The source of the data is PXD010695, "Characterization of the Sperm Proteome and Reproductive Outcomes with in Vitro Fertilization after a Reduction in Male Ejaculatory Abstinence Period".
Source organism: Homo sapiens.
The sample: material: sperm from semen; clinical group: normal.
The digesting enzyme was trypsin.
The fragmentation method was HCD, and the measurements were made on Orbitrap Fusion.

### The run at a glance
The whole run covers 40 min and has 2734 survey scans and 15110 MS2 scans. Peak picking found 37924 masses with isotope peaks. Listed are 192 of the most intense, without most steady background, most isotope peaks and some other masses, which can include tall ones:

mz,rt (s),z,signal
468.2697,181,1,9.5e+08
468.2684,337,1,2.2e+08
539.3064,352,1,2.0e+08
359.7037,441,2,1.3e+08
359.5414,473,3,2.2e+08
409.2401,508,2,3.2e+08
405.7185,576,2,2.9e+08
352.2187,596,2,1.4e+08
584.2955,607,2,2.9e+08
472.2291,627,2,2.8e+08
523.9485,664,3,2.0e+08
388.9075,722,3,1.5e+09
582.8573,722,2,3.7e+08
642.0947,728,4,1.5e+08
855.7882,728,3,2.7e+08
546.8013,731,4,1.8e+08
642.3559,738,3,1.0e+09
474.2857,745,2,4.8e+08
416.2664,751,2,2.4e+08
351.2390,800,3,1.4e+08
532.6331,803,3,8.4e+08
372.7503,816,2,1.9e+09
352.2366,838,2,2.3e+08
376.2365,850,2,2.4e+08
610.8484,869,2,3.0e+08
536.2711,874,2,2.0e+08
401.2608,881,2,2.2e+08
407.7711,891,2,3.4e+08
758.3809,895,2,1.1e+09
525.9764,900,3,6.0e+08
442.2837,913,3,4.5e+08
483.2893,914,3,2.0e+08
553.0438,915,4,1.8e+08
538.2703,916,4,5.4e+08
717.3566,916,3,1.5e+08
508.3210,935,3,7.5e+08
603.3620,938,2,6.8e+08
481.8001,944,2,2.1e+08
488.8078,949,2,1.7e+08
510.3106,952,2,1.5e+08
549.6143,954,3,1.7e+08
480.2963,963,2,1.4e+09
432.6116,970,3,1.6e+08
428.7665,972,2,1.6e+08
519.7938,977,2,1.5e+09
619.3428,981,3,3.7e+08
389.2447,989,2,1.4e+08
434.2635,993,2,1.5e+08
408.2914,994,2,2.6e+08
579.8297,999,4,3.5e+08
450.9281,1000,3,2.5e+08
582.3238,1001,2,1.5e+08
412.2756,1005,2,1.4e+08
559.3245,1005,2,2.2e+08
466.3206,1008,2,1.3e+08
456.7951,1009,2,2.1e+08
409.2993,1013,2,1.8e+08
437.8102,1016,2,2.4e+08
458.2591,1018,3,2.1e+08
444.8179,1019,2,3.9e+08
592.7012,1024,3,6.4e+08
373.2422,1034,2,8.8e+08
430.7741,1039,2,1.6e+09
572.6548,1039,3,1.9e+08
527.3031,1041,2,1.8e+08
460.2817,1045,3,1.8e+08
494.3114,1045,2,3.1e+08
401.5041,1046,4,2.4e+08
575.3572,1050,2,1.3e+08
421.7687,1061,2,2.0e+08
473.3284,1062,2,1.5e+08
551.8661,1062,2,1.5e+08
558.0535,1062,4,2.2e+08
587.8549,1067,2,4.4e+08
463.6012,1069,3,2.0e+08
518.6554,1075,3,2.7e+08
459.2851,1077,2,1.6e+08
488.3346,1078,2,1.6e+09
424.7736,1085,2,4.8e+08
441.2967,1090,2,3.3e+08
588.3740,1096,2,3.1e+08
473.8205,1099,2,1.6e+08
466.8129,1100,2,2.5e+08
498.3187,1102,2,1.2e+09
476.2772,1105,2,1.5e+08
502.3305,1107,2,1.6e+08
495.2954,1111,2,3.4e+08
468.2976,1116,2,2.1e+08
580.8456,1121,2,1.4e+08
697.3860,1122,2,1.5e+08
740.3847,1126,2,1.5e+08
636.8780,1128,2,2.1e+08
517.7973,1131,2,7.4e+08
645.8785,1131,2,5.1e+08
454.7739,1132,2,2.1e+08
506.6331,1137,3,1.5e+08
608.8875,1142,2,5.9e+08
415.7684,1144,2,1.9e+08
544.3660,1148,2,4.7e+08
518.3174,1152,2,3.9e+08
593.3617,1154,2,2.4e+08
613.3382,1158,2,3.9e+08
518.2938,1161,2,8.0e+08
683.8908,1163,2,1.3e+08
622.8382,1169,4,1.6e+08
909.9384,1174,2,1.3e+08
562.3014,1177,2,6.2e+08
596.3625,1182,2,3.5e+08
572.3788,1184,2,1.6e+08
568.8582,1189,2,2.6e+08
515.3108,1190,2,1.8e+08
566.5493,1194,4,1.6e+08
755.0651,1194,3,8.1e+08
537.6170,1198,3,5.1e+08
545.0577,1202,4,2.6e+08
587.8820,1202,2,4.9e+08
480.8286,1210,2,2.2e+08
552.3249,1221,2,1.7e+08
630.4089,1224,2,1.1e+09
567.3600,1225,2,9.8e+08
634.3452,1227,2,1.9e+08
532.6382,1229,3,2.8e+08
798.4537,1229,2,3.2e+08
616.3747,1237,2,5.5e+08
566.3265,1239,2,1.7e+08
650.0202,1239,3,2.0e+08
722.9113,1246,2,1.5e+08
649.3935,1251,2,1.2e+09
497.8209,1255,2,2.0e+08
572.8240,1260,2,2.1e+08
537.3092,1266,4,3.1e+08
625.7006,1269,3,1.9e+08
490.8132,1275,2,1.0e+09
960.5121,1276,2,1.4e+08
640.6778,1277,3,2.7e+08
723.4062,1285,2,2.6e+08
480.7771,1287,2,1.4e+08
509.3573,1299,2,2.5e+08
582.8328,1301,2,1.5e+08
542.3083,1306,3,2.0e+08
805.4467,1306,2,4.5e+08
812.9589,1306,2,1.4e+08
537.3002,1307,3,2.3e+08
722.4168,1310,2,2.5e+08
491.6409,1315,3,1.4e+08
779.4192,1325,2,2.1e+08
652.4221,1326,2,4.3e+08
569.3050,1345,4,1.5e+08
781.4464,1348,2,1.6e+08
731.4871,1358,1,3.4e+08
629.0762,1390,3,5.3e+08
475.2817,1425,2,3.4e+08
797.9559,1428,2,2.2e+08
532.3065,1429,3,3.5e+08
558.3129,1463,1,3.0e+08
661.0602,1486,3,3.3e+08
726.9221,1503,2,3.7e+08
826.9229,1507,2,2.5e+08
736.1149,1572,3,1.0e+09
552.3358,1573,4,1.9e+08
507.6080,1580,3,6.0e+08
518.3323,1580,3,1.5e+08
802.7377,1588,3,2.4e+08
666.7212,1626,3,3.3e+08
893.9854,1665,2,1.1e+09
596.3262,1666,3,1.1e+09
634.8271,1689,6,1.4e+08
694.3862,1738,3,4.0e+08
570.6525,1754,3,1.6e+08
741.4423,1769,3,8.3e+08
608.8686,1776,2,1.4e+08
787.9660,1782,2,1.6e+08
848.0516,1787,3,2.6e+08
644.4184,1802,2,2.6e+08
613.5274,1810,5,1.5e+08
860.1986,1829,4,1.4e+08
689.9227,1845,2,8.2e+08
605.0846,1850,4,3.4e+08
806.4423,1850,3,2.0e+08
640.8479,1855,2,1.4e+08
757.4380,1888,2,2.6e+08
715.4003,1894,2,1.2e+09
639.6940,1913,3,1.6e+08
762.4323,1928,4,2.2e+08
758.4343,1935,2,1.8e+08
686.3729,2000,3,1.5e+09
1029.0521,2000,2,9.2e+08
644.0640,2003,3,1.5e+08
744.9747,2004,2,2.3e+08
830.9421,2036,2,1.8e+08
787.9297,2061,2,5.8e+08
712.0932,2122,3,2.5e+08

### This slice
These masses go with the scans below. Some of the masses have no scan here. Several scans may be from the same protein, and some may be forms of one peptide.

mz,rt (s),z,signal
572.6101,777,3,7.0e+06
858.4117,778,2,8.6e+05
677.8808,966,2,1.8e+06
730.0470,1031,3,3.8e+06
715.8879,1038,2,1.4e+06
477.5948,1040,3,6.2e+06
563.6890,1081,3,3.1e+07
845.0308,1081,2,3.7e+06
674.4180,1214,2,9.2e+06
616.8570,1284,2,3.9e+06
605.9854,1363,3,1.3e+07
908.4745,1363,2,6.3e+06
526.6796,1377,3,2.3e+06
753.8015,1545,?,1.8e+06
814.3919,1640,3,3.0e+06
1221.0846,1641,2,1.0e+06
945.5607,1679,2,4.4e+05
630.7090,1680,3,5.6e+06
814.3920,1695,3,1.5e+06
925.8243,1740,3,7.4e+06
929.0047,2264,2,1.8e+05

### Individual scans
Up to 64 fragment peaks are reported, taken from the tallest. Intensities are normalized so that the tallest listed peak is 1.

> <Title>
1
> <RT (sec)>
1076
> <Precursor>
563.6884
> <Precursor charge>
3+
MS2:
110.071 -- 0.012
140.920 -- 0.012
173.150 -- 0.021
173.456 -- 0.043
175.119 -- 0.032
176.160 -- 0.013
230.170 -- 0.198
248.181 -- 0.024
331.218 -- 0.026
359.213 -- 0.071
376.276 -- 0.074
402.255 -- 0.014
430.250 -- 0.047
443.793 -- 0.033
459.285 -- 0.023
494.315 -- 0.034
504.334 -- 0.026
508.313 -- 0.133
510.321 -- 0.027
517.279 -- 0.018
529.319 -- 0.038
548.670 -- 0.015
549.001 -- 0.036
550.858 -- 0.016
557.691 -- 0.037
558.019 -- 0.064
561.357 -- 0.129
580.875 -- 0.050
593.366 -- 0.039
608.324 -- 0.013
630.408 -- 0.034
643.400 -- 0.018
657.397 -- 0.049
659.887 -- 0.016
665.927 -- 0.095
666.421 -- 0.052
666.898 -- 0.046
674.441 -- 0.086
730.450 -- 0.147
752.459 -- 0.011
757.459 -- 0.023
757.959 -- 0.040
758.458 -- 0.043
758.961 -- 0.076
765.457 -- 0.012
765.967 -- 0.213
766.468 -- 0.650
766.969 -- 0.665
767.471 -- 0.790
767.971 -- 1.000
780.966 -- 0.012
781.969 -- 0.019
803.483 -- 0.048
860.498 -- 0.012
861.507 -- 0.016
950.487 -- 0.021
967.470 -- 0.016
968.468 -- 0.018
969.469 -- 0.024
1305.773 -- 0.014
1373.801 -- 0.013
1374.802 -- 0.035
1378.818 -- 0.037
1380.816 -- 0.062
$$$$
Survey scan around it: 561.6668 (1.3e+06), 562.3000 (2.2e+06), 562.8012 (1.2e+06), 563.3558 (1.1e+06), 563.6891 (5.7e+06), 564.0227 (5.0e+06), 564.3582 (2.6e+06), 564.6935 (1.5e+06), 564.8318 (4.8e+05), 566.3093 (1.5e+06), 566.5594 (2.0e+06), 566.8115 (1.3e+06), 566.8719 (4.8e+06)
Top hit: (tmt)-EAVK(tmt)ELGQK(tmt) (confidence 0.99)
Labelled peaks: 230.17 (whole tag), 331.22 (a1), 359.21 (b1), 376.28 (y1), 402.26 (a2), 430.25 (b2), 443.79 (b4^2), 504.33 (y2), 508.31 (b5^2), 529.32 (b3), 557.69 (p-18^3), 558.02 (p-17^3), 561.36 (y3), 580.88 (y6^2), 593.37 (b7^2), 630.41 (y7^2), 657.40 (b8^2), 665.93 (y8^2), 674.44 (y4), 803.48 (y5)

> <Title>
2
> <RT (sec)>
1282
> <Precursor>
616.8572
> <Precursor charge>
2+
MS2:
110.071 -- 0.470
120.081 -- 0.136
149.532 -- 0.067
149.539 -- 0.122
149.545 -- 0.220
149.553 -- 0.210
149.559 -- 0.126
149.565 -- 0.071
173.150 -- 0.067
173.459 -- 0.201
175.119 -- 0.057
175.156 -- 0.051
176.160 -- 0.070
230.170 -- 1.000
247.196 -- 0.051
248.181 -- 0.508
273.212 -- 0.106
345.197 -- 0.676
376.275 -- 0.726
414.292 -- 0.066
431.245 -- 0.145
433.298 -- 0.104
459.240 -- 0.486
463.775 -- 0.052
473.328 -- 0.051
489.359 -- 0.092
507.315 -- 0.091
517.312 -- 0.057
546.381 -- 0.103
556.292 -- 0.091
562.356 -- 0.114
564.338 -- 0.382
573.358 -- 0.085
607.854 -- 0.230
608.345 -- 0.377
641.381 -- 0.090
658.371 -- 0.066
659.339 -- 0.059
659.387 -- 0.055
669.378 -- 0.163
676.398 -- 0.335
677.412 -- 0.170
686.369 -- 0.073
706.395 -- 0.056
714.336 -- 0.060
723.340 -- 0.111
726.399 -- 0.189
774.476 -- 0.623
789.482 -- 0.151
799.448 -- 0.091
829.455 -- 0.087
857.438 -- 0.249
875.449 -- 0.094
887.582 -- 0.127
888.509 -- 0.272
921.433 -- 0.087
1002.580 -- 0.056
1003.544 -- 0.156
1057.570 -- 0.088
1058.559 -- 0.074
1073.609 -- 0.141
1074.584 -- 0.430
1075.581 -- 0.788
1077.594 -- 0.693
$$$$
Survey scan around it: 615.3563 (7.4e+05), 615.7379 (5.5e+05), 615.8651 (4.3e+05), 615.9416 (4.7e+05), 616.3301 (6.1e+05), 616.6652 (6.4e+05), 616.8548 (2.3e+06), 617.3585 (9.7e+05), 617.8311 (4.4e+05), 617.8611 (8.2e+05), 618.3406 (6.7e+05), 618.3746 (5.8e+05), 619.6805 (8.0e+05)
Top hit: (tmt)-DNPLGMK(tmt) (confidence 0.99)
Labelled peaks: 230.17 (whole tag), 345.20 (b1), 376.28 (y1), 431.25 (a2), 459.24 (b2), 507.32 (y2), 556.29 (b3), 564.34 (y3), 607.85 (p-18^2), 608.35 (p-17^2), 641.38 (a4), 669.38 (b4), 726.40 (b5), 774.48 (y5), 857.44 (b6), 888.51 (y6)

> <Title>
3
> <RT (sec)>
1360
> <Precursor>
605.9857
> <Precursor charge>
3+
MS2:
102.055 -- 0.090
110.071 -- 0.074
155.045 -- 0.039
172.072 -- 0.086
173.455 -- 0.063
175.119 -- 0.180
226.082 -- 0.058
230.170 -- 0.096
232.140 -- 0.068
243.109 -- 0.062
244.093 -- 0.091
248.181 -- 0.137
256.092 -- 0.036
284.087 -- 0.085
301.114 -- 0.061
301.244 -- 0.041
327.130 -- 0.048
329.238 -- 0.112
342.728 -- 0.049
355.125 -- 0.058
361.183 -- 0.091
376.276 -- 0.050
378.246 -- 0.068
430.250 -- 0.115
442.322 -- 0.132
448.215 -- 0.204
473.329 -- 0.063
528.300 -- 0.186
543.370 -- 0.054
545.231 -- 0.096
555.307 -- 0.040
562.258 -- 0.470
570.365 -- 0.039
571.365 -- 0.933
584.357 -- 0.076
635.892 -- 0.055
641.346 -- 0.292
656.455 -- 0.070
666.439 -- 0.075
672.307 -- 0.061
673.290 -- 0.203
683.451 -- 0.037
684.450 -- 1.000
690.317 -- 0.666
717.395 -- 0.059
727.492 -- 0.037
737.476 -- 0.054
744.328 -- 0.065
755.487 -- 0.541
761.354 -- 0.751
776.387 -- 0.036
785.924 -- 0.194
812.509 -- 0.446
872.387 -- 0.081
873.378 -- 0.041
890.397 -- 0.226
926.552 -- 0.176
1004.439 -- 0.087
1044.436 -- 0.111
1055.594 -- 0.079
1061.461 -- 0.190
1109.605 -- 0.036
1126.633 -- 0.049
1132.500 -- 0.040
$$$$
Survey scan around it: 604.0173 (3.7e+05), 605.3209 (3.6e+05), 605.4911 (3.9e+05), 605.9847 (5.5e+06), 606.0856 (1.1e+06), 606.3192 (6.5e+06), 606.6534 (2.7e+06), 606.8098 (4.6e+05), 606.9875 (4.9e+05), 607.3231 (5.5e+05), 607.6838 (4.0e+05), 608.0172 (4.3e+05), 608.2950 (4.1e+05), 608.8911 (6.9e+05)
Top hit: (tmt)-VLELAGNEAQNSGER (confidence 0.99)
Labelled peaks: 102.06 (imm E), 172.07 (internal GN), 175.12 (y1), 226.08 (internal NE-18), 230.17 (whole tag), 243.11 (internal QN), 244.09 (internal NE), 301.11 (internal GNE), 301.24 (a1), 329.24 (b1), 361.18 (y3), 442.32 (b2), 448.22 (y4), 543.37 (a3), 545.23 (y5-17), 562.26 (y5), 571.37 (b3), 656.46 (a4), 666.44 (b4-18), 672.31 (y6-18), 673.29 (y6-17), 684.45 (b4), 690.32 (y6), 727.49 (a5), 737.48 (b5-18), 744.33 (y7-17), 755.49 (b5), 761.35 (y7), 812.51 (b6), 872.39 (y8-18), 873.38 (y8-17), 890.40 (y8), 926.55 (b7), 1004.44 (y9), 1044.44 (y10-17), 1055.59 (b8), 1061.46 (y10), 1109.61 (b9-17), 1126.63 (b9), 1132.50 (y11)

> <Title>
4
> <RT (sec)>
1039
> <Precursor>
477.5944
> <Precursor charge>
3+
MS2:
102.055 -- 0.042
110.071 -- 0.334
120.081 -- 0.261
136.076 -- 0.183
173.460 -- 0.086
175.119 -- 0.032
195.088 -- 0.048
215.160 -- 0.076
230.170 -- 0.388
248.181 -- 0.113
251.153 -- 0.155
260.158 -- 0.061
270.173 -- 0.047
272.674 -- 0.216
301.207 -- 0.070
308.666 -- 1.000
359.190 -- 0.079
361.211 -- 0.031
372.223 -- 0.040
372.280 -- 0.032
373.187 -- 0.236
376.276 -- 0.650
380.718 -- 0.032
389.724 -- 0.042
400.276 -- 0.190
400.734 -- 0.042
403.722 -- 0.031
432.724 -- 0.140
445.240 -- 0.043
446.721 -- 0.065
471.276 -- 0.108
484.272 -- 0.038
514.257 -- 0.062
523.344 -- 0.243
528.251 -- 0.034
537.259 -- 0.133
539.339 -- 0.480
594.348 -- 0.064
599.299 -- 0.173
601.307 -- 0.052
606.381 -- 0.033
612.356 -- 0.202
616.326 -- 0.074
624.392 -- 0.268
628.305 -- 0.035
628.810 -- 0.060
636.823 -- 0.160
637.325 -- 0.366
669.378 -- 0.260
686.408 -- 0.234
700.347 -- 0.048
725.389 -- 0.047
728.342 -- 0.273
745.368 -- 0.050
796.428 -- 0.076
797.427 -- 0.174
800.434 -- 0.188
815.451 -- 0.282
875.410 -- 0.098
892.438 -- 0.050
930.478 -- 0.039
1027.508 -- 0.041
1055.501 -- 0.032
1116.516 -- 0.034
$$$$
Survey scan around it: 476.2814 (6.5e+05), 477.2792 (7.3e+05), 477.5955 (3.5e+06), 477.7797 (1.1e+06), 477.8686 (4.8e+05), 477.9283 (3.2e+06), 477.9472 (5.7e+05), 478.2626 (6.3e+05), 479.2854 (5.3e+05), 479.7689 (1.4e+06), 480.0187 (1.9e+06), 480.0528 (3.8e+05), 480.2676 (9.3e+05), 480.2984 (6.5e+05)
Top hit: (tmt)-RDDEFYK(tmt) (confidence 0.99)
Labelled peaks: 102.06 (imm E), 120.08 (imm F), 136.08 (imm Y), 230.17 (whole tag), 251.15 (b2^2), 270.17 (y2^2), 308.67 (b3^2), 373.19 (b4^2), 376.28 (y1), 446.72 (b5^2), 484.27 (b2-17), 528.25 (b6^2), 539.34 (y2), 599.30 (b3-17), 616.33 (b3), 669.38 (y3-17), 686.41 (y3), 728.34 (b4-17), 745.37 (b4), 815.45 (y4), 875.41 (b5-17), 892.44 (b5), 930.48 (y5), 1027.51 (a6), 1055.50 (b6)

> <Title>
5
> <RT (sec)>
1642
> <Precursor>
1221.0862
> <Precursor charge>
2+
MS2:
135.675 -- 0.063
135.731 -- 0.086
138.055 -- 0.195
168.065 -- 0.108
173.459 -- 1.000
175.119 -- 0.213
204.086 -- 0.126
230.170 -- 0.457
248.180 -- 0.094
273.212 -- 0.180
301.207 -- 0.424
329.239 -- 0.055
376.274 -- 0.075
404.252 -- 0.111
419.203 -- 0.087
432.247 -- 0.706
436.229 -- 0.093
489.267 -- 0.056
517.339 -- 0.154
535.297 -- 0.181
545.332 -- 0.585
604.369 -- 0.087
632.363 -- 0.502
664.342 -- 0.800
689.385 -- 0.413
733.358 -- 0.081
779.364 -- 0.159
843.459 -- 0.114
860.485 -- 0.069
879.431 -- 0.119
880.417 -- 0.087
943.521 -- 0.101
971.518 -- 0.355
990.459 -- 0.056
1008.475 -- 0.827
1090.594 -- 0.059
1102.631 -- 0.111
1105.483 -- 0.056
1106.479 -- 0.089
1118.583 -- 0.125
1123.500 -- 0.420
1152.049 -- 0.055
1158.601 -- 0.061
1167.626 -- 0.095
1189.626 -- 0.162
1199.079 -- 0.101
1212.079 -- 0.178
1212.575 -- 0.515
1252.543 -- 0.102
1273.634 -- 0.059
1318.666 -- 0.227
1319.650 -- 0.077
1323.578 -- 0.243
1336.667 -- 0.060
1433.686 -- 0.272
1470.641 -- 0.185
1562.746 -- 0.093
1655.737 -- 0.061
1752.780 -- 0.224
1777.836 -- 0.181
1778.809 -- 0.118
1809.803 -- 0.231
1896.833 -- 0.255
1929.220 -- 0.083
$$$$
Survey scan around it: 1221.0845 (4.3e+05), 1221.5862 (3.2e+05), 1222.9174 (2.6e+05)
Top hit: (tmt)-AMLSGPGQFAEN(deam)ETNEVNFR (confidence 0.90); or (tmt)-AMLSGPGQFAENETN(deam)EVNFR (confidence 0.10)
The fragments leave the site open.
Labelled peaks for the leading candidate: 175.12 (y1), 230.17 (whole tag), 273.21 (a1), 301.21 (b1), 404.25 (a2), 419.20 (y3-17), 432.25 (b2), 436.23 (y3), 517.34 (a3), 535.30 (y4), 545.33 (b3), 604.37 (a4), 632.36 (b4), 664.34 (y5), 689.39 (b5), 843.46 (b7), 879.43 (y7), 943.52 (a8), 971.52 (b8), 990.46 (y8-18), 1008.48 (y8), 1090.59 (a9), 1105.48 (y9-18), 1106.48 (y9-17), 1118.58 (b9), 1123.50 (y9), 1189.63 (b10), 1212.08 (p-18^2), 1212.58 (p-17^2), 1252.54 (y10), 1318.67 (b11), 1323.58 (y11), 1433.69 (b12), 1470.64 (y12), 1562.75 (b13), 1655.74 (y14), 1752.78 (y15), 1777.84 (b15), 1809.80 (y16), 1896.83 (y17)

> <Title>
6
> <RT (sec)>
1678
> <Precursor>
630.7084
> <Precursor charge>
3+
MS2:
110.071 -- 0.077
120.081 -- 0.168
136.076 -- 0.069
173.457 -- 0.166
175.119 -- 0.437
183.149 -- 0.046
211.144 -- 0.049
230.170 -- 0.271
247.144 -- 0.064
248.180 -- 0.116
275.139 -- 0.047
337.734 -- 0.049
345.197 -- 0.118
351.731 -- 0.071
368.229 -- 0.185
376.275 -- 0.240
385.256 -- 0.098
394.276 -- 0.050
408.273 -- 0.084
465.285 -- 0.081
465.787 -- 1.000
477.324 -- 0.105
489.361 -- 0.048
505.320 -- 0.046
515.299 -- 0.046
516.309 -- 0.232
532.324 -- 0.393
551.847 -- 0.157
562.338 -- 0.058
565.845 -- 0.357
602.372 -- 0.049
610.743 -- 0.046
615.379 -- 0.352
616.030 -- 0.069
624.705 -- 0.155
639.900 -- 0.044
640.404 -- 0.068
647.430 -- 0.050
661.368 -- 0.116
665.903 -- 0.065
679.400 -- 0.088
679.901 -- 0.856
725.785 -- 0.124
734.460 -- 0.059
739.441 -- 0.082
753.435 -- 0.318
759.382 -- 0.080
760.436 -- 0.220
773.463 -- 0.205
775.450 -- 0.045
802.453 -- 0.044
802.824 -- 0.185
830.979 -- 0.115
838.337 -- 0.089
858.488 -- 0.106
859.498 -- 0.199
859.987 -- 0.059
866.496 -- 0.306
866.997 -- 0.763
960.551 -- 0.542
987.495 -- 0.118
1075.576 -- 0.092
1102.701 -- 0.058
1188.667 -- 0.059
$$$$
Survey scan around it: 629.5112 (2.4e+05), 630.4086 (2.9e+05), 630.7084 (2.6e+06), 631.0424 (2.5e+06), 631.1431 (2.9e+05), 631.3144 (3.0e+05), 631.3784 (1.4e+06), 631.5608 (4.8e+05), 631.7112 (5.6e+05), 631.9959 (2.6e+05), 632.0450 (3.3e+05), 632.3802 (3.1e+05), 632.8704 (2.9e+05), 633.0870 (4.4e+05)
Top hit: (tmt)-DK(tmt)LDTVVEFPIR (confidence 0.99)
Labelled peaks: 120.08 (imm F), 175.12 (y1), 183.15 (internal PI-28), 211.14 (internal PI), 230.17 (whole tag), 345.20 (b1), 351.73 (b2^2), 368.23 (y3-17), 385.26 (y3), 408.27 (b3^2), 465.79 (b4^2), 515.30 (y4-17), 516.31 (b5^2), 532.32 (y4), 565.85 (b6^2), 615.38 (b7^2), 624.71 (p-18^3), 661.37 (y5), 679.90 (b8^2), 753.44 (b9^2), 760.44 (y6), 773.46 (y11^2), 859.50 (y7), 960.55 (y8), 1075.58 (y9), 1188.67 (y10)

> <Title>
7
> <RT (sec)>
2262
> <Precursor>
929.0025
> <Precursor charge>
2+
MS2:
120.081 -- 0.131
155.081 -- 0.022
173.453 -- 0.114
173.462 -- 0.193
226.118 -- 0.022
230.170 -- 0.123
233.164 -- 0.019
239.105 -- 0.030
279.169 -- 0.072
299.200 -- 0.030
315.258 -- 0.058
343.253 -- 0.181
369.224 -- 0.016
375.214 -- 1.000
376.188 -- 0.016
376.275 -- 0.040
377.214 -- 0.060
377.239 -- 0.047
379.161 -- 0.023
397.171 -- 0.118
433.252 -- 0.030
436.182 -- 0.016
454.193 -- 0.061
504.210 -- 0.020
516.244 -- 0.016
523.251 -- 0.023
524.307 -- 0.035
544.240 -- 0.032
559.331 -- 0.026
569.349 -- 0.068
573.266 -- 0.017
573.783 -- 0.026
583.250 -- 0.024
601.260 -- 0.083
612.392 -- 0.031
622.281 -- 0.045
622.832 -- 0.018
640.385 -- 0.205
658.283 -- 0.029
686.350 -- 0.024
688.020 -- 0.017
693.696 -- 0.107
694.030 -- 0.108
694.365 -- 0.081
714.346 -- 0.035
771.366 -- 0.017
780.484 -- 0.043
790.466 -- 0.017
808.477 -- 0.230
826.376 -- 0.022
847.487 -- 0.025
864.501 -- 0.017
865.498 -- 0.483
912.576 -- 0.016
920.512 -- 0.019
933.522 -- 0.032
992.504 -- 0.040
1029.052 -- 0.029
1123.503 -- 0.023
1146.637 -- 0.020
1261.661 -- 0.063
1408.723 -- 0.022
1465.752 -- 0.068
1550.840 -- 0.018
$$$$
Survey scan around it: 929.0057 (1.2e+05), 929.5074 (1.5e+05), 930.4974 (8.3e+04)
Top hit: (tmt)-IPEAPAGPPSDFGLFL (confidence 0.99)
Labelled peaks: 120.08 (imm F), 226.12 (internal PAG), 230.17 (whole tag), 279.17 (y2), 315.26 (a1), 343.25 (b1), 397.17 (internal PPSD), 504.21 (internal PSDFG), 523.25 (internal PEAPAG), 544.24 (internal PPSDF), 569.35 (b3), 601.26 (internal PPSDFG), 612.39 (a4), 640.39 (b4), 780.48 (a6), 790.47 (b6-18), 808.48 (b6), 847.49 (b7-18), 865.50 (b7), 992.50 (y9), 1146.64 (b10), 1261.66 (b11), 1408.72 (b12), 1465.75 (b13)

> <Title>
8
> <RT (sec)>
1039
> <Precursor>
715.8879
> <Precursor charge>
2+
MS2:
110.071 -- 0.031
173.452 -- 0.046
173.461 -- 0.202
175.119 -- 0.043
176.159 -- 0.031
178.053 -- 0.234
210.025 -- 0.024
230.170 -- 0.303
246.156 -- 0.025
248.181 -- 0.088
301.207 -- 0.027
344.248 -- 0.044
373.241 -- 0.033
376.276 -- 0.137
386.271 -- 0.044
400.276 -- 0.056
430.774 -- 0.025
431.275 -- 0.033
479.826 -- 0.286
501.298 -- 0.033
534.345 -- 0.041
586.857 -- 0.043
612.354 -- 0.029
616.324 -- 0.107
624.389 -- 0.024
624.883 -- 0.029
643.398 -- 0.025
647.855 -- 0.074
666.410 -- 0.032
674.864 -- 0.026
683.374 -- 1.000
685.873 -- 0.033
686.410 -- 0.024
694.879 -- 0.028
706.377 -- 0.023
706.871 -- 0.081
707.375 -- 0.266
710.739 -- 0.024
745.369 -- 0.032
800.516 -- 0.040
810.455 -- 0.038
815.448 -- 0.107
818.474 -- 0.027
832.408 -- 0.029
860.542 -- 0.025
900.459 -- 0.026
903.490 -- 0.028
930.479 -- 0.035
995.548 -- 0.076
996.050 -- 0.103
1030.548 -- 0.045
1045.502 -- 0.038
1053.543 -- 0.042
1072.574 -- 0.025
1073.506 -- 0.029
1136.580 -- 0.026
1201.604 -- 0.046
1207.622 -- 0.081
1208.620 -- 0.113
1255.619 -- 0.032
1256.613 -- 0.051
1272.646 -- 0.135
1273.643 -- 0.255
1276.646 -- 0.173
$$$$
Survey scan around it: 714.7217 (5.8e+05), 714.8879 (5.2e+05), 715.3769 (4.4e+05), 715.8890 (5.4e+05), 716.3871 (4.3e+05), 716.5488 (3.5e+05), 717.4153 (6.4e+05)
The same neutral mass as scan 4, at another charge and at about the same time. Recurring here: that scan's b3, b4, y1, y3, y4 and y5.
Top hit: (tmt)-RDDEFYK(tmt) (confidence 0.98)
Labelled peaks: 230.17 (whole tag), 376.28 (y1), 386.27 (b1), 501.30 (b2), 616.32 (b3), 686.41 (y3), 707.38 (p-17^2), 745.37 (b4), 815.45 (y4), 930.48 (y5), 1045.50 (y6)

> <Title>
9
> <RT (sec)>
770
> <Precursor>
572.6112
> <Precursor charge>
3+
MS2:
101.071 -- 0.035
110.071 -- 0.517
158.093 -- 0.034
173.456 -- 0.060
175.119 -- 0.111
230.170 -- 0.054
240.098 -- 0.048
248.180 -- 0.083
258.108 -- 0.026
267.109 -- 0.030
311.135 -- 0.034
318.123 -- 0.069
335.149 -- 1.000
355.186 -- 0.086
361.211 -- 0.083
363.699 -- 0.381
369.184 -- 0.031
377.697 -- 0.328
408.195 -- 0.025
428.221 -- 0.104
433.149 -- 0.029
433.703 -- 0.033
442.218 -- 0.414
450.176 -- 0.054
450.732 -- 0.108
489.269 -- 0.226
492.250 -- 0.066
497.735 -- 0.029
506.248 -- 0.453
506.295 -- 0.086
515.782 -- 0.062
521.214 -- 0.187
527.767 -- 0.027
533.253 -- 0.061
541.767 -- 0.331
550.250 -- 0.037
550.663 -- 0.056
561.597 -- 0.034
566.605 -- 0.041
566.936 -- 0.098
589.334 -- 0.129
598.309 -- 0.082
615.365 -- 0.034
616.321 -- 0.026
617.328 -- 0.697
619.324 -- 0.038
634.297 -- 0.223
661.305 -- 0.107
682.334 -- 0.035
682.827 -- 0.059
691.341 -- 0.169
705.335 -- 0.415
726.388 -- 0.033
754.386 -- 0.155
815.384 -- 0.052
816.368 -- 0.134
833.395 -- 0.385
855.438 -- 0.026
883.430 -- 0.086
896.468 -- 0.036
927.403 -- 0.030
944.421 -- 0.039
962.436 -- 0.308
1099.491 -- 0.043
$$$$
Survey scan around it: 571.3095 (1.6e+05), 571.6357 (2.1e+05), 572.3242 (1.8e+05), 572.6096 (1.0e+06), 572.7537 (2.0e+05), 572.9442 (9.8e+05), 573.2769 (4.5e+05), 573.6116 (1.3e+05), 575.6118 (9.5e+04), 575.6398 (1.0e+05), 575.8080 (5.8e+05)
Top hit: (tmt)-MQQHEQALADC(cam)R (confidence 0.99)
Labelled peaks: 101.07 (imm Q), 110.07 (imm H), 158.09 (y1-17), 175.12 (y1), 230.17 (whole tag), 240.10 (internal EQ-18), 258.11 (internal EQ), 267.11 (internal HE), 318.12 (y2-17), 335.15 (y2), 361.21 (b1), 369.18 (b4-17^2), 377.70 (b4^2), 408.20 (y7-18^2), 433.15 (y3-17), 433.70 (b5-17^2), 442.22 (b5^2), 450.18 (y3), 489.27 (b2), 497.74 (b6-17^2), 506.25 (b6^2), 521.21 (y4), 533.25 (b7-17^2), 541.77 (b7^2), 550.25 (y9^2), 566.61 (p-18^3), 566.94 (p-17^3), 589.33 (a3), 598.31 (b8^2), 617.33 (b3), 634.30 (y5), 682.33 (b10-18^2), 682.83 (b10-17^2), 691.34 (b10^2), 705.34 (y6), 726.39 (a4), 754.39 (b4), 815.38 (y7-18), 816.37 (y7-17), 833.40 (y7), 855.44 (a5), 883.43 (b5), 944.42 (y8-18), 962.44 (y8), 1099.49 (y9)

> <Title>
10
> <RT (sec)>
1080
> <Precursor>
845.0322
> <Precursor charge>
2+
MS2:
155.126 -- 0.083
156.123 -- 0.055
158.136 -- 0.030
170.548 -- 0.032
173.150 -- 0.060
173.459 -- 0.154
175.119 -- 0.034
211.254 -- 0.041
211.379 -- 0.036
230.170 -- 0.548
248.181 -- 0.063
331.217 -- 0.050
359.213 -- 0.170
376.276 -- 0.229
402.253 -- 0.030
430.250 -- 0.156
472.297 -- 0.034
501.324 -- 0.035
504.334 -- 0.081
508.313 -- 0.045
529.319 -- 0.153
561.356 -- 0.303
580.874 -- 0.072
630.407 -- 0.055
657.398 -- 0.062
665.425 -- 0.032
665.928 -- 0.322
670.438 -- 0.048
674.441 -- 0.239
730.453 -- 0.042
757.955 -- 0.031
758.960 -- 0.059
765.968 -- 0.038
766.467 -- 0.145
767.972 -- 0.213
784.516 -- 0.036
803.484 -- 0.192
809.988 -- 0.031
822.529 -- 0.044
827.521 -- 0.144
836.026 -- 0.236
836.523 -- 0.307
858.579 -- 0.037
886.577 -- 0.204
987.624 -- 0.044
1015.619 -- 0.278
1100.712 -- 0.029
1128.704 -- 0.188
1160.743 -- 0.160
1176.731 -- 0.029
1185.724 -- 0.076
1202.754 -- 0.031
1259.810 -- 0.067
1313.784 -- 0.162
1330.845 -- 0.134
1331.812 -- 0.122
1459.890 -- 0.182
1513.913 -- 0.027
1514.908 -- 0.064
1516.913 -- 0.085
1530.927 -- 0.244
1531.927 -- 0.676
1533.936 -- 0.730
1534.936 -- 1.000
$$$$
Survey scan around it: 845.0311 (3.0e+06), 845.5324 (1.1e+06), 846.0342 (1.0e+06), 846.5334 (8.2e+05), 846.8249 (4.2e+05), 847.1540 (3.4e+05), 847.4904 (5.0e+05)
The same neutral mass as scan 1, in a different charge state and at about the same time. The peaks in common include that scan's y1, y2, y3, y4, y5, y6^2, y7^2 and y8^2.
Top hit: (tmt)-EAVK(tmt)ELGQK(tmt) (confidence 0.99)
Labelled peaks: 230.17 (whole tag), 331.22 (a1), 359.21 (b1), 376.28 (y1), 402.25 (a2), 430.25 (b2), 501.32 (a3), 504.33 (y2), 508.31 (b5^2), 529.32 (b3), 561.36 (y3), 580.87 (y6^2), 630.41 (y7^2), 657.40 (b8^2), 665.93 (y8^2), 674.44 (y4), 803.48 (y5), 836.03 (p-18^2), 836.52 (p-17^2), 858.58 (a4), 886.58 (b4), 987.62 (a5), 1015.62 (b5), 1100.71 (a6), 1128.70 (b6), 1160.74 (y6), 1185.72 (b7), 1259.81 (y7), 1313.78 (b8), 1330.85 (y8)

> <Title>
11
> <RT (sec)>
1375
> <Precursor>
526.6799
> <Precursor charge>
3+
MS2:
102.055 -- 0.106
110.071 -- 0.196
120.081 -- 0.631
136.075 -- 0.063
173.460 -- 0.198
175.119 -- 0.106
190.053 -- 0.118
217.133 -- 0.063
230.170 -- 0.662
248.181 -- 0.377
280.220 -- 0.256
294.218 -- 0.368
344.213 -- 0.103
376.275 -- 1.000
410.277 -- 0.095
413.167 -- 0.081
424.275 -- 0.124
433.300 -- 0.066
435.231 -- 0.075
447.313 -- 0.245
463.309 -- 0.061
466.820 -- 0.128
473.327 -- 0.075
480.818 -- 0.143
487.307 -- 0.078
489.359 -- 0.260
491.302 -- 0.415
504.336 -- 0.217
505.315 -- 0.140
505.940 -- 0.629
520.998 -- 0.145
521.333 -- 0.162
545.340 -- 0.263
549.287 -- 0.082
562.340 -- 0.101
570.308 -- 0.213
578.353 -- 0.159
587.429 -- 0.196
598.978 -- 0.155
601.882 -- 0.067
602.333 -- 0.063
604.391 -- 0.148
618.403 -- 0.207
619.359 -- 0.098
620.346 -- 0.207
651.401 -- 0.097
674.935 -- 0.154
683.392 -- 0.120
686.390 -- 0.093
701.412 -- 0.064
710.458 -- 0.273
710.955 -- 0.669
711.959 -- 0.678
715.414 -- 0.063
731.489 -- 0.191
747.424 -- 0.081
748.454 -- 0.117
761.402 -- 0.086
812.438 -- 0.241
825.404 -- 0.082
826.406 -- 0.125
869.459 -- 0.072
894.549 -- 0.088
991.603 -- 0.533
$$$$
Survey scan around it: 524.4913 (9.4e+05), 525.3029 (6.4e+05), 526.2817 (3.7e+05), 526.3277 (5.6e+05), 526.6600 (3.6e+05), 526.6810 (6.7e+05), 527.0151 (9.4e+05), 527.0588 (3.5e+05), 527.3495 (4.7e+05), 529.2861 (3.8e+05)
Top hit: (tmt)-K(tmt)PYLELK(tmt) (confidence 0.99)
Labelled peaks: 102.06 (imm E), 136.08 (imm Y), 230.17 (whole tag), 294.22 (b1^2), 376.28 (y1), 424.28 (b3^2), 480.82 (b4^2), 489.36 (y2), 545.34 (b5^2), 587.43 (b1), 601.88 (b6^2), 618.40 (y3), 731.49 (y4), 894.55 (y5), 991.60 (y6)

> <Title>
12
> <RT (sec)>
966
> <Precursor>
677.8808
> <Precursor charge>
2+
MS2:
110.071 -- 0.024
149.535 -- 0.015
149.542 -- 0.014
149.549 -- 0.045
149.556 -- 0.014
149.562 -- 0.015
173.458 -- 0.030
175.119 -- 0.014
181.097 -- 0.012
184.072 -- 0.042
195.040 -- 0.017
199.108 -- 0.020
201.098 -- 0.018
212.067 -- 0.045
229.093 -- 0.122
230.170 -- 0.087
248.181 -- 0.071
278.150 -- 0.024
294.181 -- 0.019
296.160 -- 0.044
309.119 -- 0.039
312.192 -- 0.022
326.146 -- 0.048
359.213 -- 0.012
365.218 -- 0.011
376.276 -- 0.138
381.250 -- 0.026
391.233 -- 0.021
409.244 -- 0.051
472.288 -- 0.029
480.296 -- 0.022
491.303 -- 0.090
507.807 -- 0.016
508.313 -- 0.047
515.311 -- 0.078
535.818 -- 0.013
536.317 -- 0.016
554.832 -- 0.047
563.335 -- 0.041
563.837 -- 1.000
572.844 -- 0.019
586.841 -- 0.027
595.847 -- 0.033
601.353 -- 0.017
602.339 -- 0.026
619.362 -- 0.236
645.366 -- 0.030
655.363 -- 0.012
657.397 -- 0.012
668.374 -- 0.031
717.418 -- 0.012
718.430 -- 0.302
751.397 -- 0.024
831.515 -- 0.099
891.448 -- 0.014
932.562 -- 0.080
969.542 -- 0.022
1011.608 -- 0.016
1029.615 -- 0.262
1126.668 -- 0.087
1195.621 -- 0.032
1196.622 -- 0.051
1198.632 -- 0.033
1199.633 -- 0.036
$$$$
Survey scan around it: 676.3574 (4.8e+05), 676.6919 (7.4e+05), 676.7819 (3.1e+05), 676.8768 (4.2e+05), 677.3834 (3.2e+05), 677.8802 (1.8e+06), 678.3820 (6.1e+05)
Top hit: NNPPTIVQDK(tmt) (confidence 0.99)
Labelled peaks: 181.10 (internal PT-18), 199.11 (internal PT), 201.10 (a2), 212.07 (b2-17), 229.09 (b2), 230.17 (whole tag), 278.15 (internal PPT-18), 294.18 (internal PTI-18), 296.16 (internal PPT), 309.12 (b3-17), 312.19 (internal PTI), 326.15 (b3), 376.28 (y1), 409.24 (internal PPTI), 491.30 (y2), 508.31 (internal PPTIV), 515.31 (y7^2), 554.83 (y8-18^2), 563.84 (y8^2), 601.35 (y3-18), 602.34 (y3-17), 619.36 (y3), 718.43 (y4), 831.52 (y5), 932.56 (y6), 1011.61 (y7-18), 1029.62 (y7), 1126.67 (y8)

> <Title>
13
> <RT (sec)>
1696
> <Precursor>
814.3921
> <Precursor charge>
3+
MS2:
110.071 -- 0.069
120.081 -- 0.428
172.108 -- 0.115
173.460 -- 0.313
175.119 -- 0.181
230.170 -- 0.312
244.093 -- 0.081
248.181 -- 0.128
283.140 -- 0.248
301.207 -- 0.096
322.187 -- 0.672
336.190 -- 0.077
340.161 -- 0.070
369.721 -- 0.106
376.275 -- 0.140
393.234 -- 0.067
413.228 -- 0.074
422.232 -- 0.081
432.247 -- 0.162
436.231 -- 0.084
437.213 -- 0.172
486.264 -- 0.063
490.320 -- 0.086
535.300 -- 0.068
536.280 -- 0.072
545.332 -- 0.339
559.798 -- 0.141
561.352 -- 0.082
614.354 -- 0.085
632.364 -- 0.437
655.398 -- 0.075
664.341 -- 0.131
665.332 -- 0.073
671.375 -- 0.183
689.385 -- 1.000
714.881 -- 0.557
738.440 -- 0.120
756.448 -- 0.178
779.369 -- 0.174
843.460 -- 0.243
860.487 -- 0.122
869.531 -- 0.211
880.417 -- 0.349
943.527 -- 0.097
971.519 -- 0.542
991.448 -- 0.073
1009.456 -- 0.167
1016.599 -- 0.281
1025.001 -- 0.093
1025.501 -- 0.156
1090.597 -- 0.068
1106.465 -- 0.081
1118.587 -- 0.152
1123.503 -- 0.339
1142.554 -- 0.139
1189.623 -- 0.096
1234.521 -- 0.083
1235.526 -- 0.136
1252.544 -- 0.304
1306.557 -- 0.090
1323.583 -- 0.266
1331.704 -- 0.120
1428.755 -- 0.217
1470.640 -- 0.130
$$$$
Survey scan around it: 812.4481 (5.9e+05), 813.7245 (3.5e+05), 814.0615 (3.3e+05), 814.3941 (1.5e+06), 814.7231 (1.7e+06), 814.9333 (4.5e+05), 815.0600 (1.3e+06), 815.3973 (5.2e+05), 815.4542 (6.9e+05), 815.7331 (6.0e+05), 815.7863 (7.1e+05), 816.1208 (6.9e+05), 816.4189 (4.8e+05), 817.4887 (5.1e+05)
Same neutral mass as scan 5, at another charge. A modification may sit on another residue here, which would move the fragments between the two sites. Recurring here: that scan's y1, y3, y4, y5, y9, y10, y11 and y12.
Top hit: (tmt)-AMLSGPGQFAENETN(deam)EVNFR (confidence 0.75); or (tmt)-AMLSGPGQFAENETNEVN(deam)FR (confidence 0.20)
The fragments leave the site open.
Labelled peaks for the leading candidate: 120.08 (imm F), 175.12 (y1), 230.17 (whole tag), 244.09 (internal EN), 283.14 (internal PGQ), 301.21 (b1), 322.19 (y2), 340.16 (internal GPGQ), 432.25 (b2), 436.23 (y3), 535.30 (y4), 545.33 (b3), 614.35 (b4-18), 632.36 (b4), 664.34 (y5), 671.38 (b5-18), 689.39 (b5), 779.37 (y6), 843.46 (b7), 880.42 (y7), 943.53 (a8), 971.52 (b8), 991.45 (y8-18), 1009.46 (y8), 1090.60 (a9), 1106.47 (y9-17), 1118.59 (b9), 1123.50 (y9), 1189.62 (b10), 1235.53 (y10-17), 1252.54 (y10), 1306.56 (y11-17), 1323.58 (y11), 1470.64 (y12)

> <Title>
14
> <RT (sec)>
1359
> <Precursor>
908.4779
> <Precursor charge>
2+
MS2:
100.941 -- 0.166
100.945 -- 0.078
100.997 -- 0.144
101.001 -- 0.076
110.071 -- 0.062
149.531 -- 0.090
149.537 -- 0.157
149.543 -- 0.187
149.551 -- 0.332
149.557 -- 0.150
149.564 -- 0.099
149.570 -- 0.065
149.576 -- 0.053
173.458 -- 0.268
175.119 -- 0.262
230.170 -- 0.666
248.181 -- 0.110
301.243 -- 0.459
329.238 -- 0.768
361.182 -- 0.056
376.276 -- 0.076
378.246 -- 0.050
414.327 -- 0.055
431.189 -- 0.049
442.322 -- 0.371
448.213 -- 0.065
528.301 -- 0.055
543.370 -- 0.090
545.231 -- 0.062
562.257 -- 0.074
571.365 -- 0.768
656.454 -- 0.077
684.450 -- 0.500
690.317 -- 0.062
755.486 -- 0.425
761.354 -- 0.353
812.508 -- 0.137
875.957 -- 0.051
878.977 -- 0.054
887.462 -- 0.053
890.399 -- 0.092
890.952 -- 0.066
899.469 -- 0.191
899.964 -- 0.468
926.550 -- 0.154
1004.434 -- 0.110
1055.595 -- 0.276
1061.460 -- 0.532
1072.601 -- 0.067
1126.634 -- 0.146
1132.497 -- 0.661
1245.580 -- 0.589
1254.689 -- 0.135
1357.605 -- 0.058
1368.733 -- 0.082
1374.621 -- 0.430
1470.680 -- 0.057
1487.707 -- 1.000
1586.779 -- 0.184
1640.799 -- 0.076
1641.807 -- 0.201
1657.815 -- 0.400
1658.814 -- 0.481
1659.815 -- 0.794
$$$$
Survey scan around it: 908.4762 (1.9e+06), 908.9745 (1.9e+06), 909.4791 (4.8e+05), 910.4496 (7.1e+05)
The same neutral mass as scan 3, in a different charge state and at about the same time. The peaks in common include scan 3's y4, y5, y6, y7, y8, y9, y10 and y11.
Top hit: (tmt)-VLELAGNEAQNSGER (confidence 0.99)
Labelled peaks: 175.12 (y1), 230.17 (whole tag), 301.24 (a1), 329.24 (b1), 361.18 (y3), 414.33 (a2), 431.19 (y4-17), 442.32 (b2), 448.21 (y4), 543.37 (a3), 545.23 (y5-17), 562.26 (y5), 571.37 (b3), 656.45 (a4), 684.45 (b4), 690.32 (y6), 755.49 (b5), 761.35 (y7), 812.51 (b6), 890.40 (y8), 899.47 (p-18^2), 899.96 (p-17^2), 926.55 (b7), 1004.43 (y9), 1055.60 (b8), 1061.46 (y10), 1126.63 (b9), 1132.50 (y11), 1245.58 (y12), 1254.69 (b10), 1357.61 (y13-17), 1368.73 (b11), 1374.62 (y13), 1470.68 (y14-17), 1487.71 (y14)

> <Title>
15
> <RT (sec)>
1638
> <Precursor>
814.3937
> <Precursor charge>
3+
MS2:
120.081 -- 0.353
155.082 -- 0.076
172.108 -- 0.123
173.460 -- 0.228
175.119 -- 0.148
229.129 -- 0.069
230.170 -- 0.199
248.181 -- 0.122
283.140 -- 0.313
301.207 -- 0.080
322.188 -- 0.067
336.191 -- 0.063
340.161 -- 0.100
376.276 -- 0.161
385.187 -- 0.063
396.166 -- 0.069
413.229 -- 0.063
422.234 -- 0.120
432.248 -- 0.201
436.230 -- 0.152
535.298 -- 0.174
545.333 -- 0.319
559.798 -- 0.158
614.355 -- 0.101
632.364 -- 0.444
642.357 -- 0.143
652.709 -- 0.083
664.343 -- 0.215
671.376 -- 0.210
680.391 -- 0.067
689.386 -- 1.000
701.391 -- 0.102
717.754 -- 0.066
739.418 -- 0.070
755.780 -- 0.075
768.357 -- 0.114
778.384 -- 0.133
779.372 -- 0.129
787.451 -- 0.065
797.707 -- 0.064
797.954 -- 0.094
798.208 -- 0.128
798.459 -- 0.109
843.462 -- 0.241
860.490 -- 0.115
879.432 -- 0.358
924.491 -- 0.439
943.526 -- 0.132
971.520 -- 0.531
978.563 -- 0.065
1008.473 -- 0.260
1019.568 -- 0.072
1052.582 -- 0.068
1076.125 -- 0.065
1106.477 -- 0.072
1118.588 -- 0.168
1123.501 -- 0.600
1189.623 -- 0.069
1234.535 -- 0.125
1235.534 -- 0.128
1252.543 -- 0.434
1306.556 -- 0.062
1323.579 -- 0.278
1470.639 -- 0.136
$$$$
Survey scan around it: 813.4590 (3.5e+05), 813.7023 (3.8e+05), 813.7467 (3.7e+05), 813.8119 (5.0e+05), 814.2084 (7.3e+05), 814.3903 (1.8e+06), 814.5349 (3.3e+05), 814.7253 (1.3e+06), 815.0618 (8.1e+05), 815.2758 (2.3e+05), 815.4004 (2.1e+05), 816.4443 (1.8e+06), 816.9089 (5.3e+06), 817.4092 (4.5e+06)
Same neutral mass as scan 5, in a different charge state and at about the same time. The peaks in common include that scan's y4, y5, y7, y8, y9, y10, y11 and y12.
Top hit: (tmt)-AMLSGPGQFAEN(deam)ETNEVNFR (confidence 0.99)
Labelled peaks: 120.08 (imm F), 155.08 (internal GP), 175.12 (y1), 230.17 (whole tag), 283.14 (internal PGQ), 301.21 (b1), 322.19 (y2), 340.16 (internal GPGQ), 432.25 (b2), 436.23 (y3), 535.30 (y4), 545.33 (b3), 614.36 (b4-18), 632.36 (b4), 664.34 (y5), 671.38 (b5-18), 689.39 (b5), 778.38 (y6), 843.46 (b7), 879.43 (y7), 943.53 (a8), 971.52 (b8), 1008.47 (y8), 1106.48 (y9-17), 1118.59 (b9), 1123.50 (y9), 1189.62 (b10), 1234.54 (y10-18), 1235.53 (y10-18+i), 1252.54 (y10), 1306.56 (y11-17), 1323.58 (y11), 1470.64 (y12)

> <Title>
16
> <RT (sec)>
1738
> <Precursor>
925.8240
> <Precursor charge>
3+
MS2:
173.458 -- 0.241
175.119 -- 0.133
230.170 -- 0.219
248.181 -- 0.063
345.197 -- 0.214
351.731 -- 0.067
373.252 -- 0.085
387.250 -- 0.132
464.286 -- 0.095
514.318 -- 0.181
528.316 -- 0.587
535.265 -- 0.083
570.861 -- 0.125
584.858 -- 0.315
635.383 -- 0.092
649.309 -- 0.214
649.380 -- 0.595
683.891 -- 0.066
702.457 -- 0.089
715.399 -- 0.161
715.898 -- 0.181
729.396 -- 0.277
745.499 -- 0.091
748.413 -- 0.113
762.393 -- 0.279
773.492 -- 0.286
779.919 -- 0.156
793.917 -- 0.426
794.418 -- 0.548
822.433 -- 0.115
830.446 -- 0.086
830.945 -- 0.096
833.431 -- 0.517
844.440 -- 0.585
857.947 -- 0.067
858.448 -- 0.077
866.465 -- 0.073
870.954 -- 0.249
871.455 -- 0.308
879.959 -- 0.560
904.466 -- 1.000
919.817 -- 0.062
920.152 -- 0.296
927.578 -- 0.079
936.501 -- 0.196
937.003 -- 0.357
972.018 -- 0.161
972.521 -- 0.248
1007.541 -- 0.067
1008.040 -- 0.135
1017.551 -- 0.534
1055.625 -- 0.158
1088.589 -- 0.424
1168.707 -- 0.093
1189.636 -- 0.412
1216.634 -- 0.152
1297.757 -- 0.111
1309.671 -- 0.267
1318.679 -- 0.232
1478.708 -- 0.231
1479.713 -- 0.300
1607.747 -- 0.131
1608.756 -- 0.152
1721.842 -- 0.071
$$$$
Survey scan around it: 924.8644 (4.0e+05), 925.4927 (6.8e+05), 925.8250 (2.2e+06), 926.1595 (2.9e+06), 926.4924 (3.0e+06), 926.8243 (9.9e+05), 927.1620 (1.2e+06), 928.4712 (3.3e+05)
Top hit: (tmt)-DK(tmt)APGQLEC(cam)ETAIAALNSC(cam)LR (confidence 0.99)
Labelled peaks: 175.12 (y1), 230.17 (whole tag), 345.20 (b1), 351.73 (b2^2), 387.25 (b3^2), 464.29 (b5^2), 528.32 (b6^2), 535.27 (y4), 584.86 (b7^2), 649.31 (y5), 649.38 (b8^2), 702.46 (b2), 729.40 (b9^2), 745.50 (a3), 762.39 (y6), 773.49 (b3), 793.92 (b10^2), 794.42 (b10^2+i), 833.43 (y7), 844.44 (b11^2), 870.95 (b12-18^2), 871.46 (b12-18^2+i), 879.96 (b12^2), 904.47 (y8), 919.82 (p-18^3), 920.15 (p-17^3), 936.50 (b13^2), 937.00 (b13^2+i), 972.02 (b14^2), 972.52 (b14^2+i), 1007.54 (b15^2), 1008.04 (b15^2+i), 1017.55 (y9), 1055.63 (b6), 1088.59 (y10), 1168.71 (b7), 1189.64 (y11), 1297.76 (b8), 1318.68 (y12), 1478.71 (y13), 1479.71 (y13+i), 1607.75 (y14), 1608.76 (y14+i)

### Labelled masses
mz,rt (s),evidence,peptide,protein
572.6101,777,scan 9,(tmt)-MQQHEQALADC(cam)R,STUB1
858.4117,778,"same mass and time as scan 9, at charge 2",(tmt)-MQQHEQALADC(cam)R,STUB1
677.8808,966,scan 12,NNPPTIVQDK(tmt),TOM1L2
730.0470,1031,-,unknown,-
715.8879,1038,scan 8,(tmt)-RDDEFYK(tmt),USP4
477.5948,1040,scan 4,(tmt)-RDDEFYK(tmt),USP4
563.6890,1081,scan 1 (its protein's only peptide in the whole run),(tmt)-EAVK(tmt)ELGQK(tmt),TPPP2 (rests on one peptide)
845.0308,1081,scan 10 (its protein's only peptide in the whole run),(tmt)-EAVK(tmt)ELGQK(tmt),TPPP2 (rests on one peptide)
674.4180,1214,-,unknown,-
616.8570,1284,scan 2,(tmt)-DNPLGMK(tmt),USP4
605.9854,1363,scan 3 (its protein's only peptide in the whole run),(tmt)-VLELAGNEAQNSGER,H2AB2 (rests on one peptide)
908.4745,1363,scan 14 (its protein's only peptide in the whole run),(tmt)-VLELAGNEAQNSGER,H2AB2 (rests on one peptide)
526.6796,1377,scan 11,(tmt)-K(tmt)PYLELK(tmt),USP4
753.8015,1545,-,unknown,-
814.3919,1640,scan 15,(tmt)-AMLSGPGQFAEN(deam)ETNEVNFR,ELOC
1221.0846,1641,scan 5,(tmt)-AMLSGPGQFAEN(deam)ETNEVNFR (site uncertain),ELOC
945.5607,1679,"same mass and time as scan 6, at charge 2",(tmt)-DK(tmt)LDTVVEFPIR,USP4
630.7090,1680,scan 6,(tmt)-DK(tmt)LDTVVEFPIR,USP4
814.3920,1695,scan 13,(tmt)-AMLSGPGQFAENETN(deam)EVNFR (site uncertain),ELOC
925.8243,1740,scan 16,(tmt)-DK(tmt)APGQLEC(cam)ETAIAALNSC(cam)LR,TLN1
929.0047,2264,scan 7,(tmt)-IPEAPAGPPSDFGLFL,TLN1

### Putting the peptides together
- Scans 2, 4, 6, 8 and 11: 4 peptides of Ubiquitin carboxyl-terminal hydrolase 4 (USP4, Q13107). These scans cover residues 342-348, 415-421, 836-847 and 923-929 of its 963 residues.
- Scans 7 and 16: 2 peptides of Talin-1 (TLN1, Q9Y490). These scans cover residues 36-51 and 1653-1673 of its 2541 residues.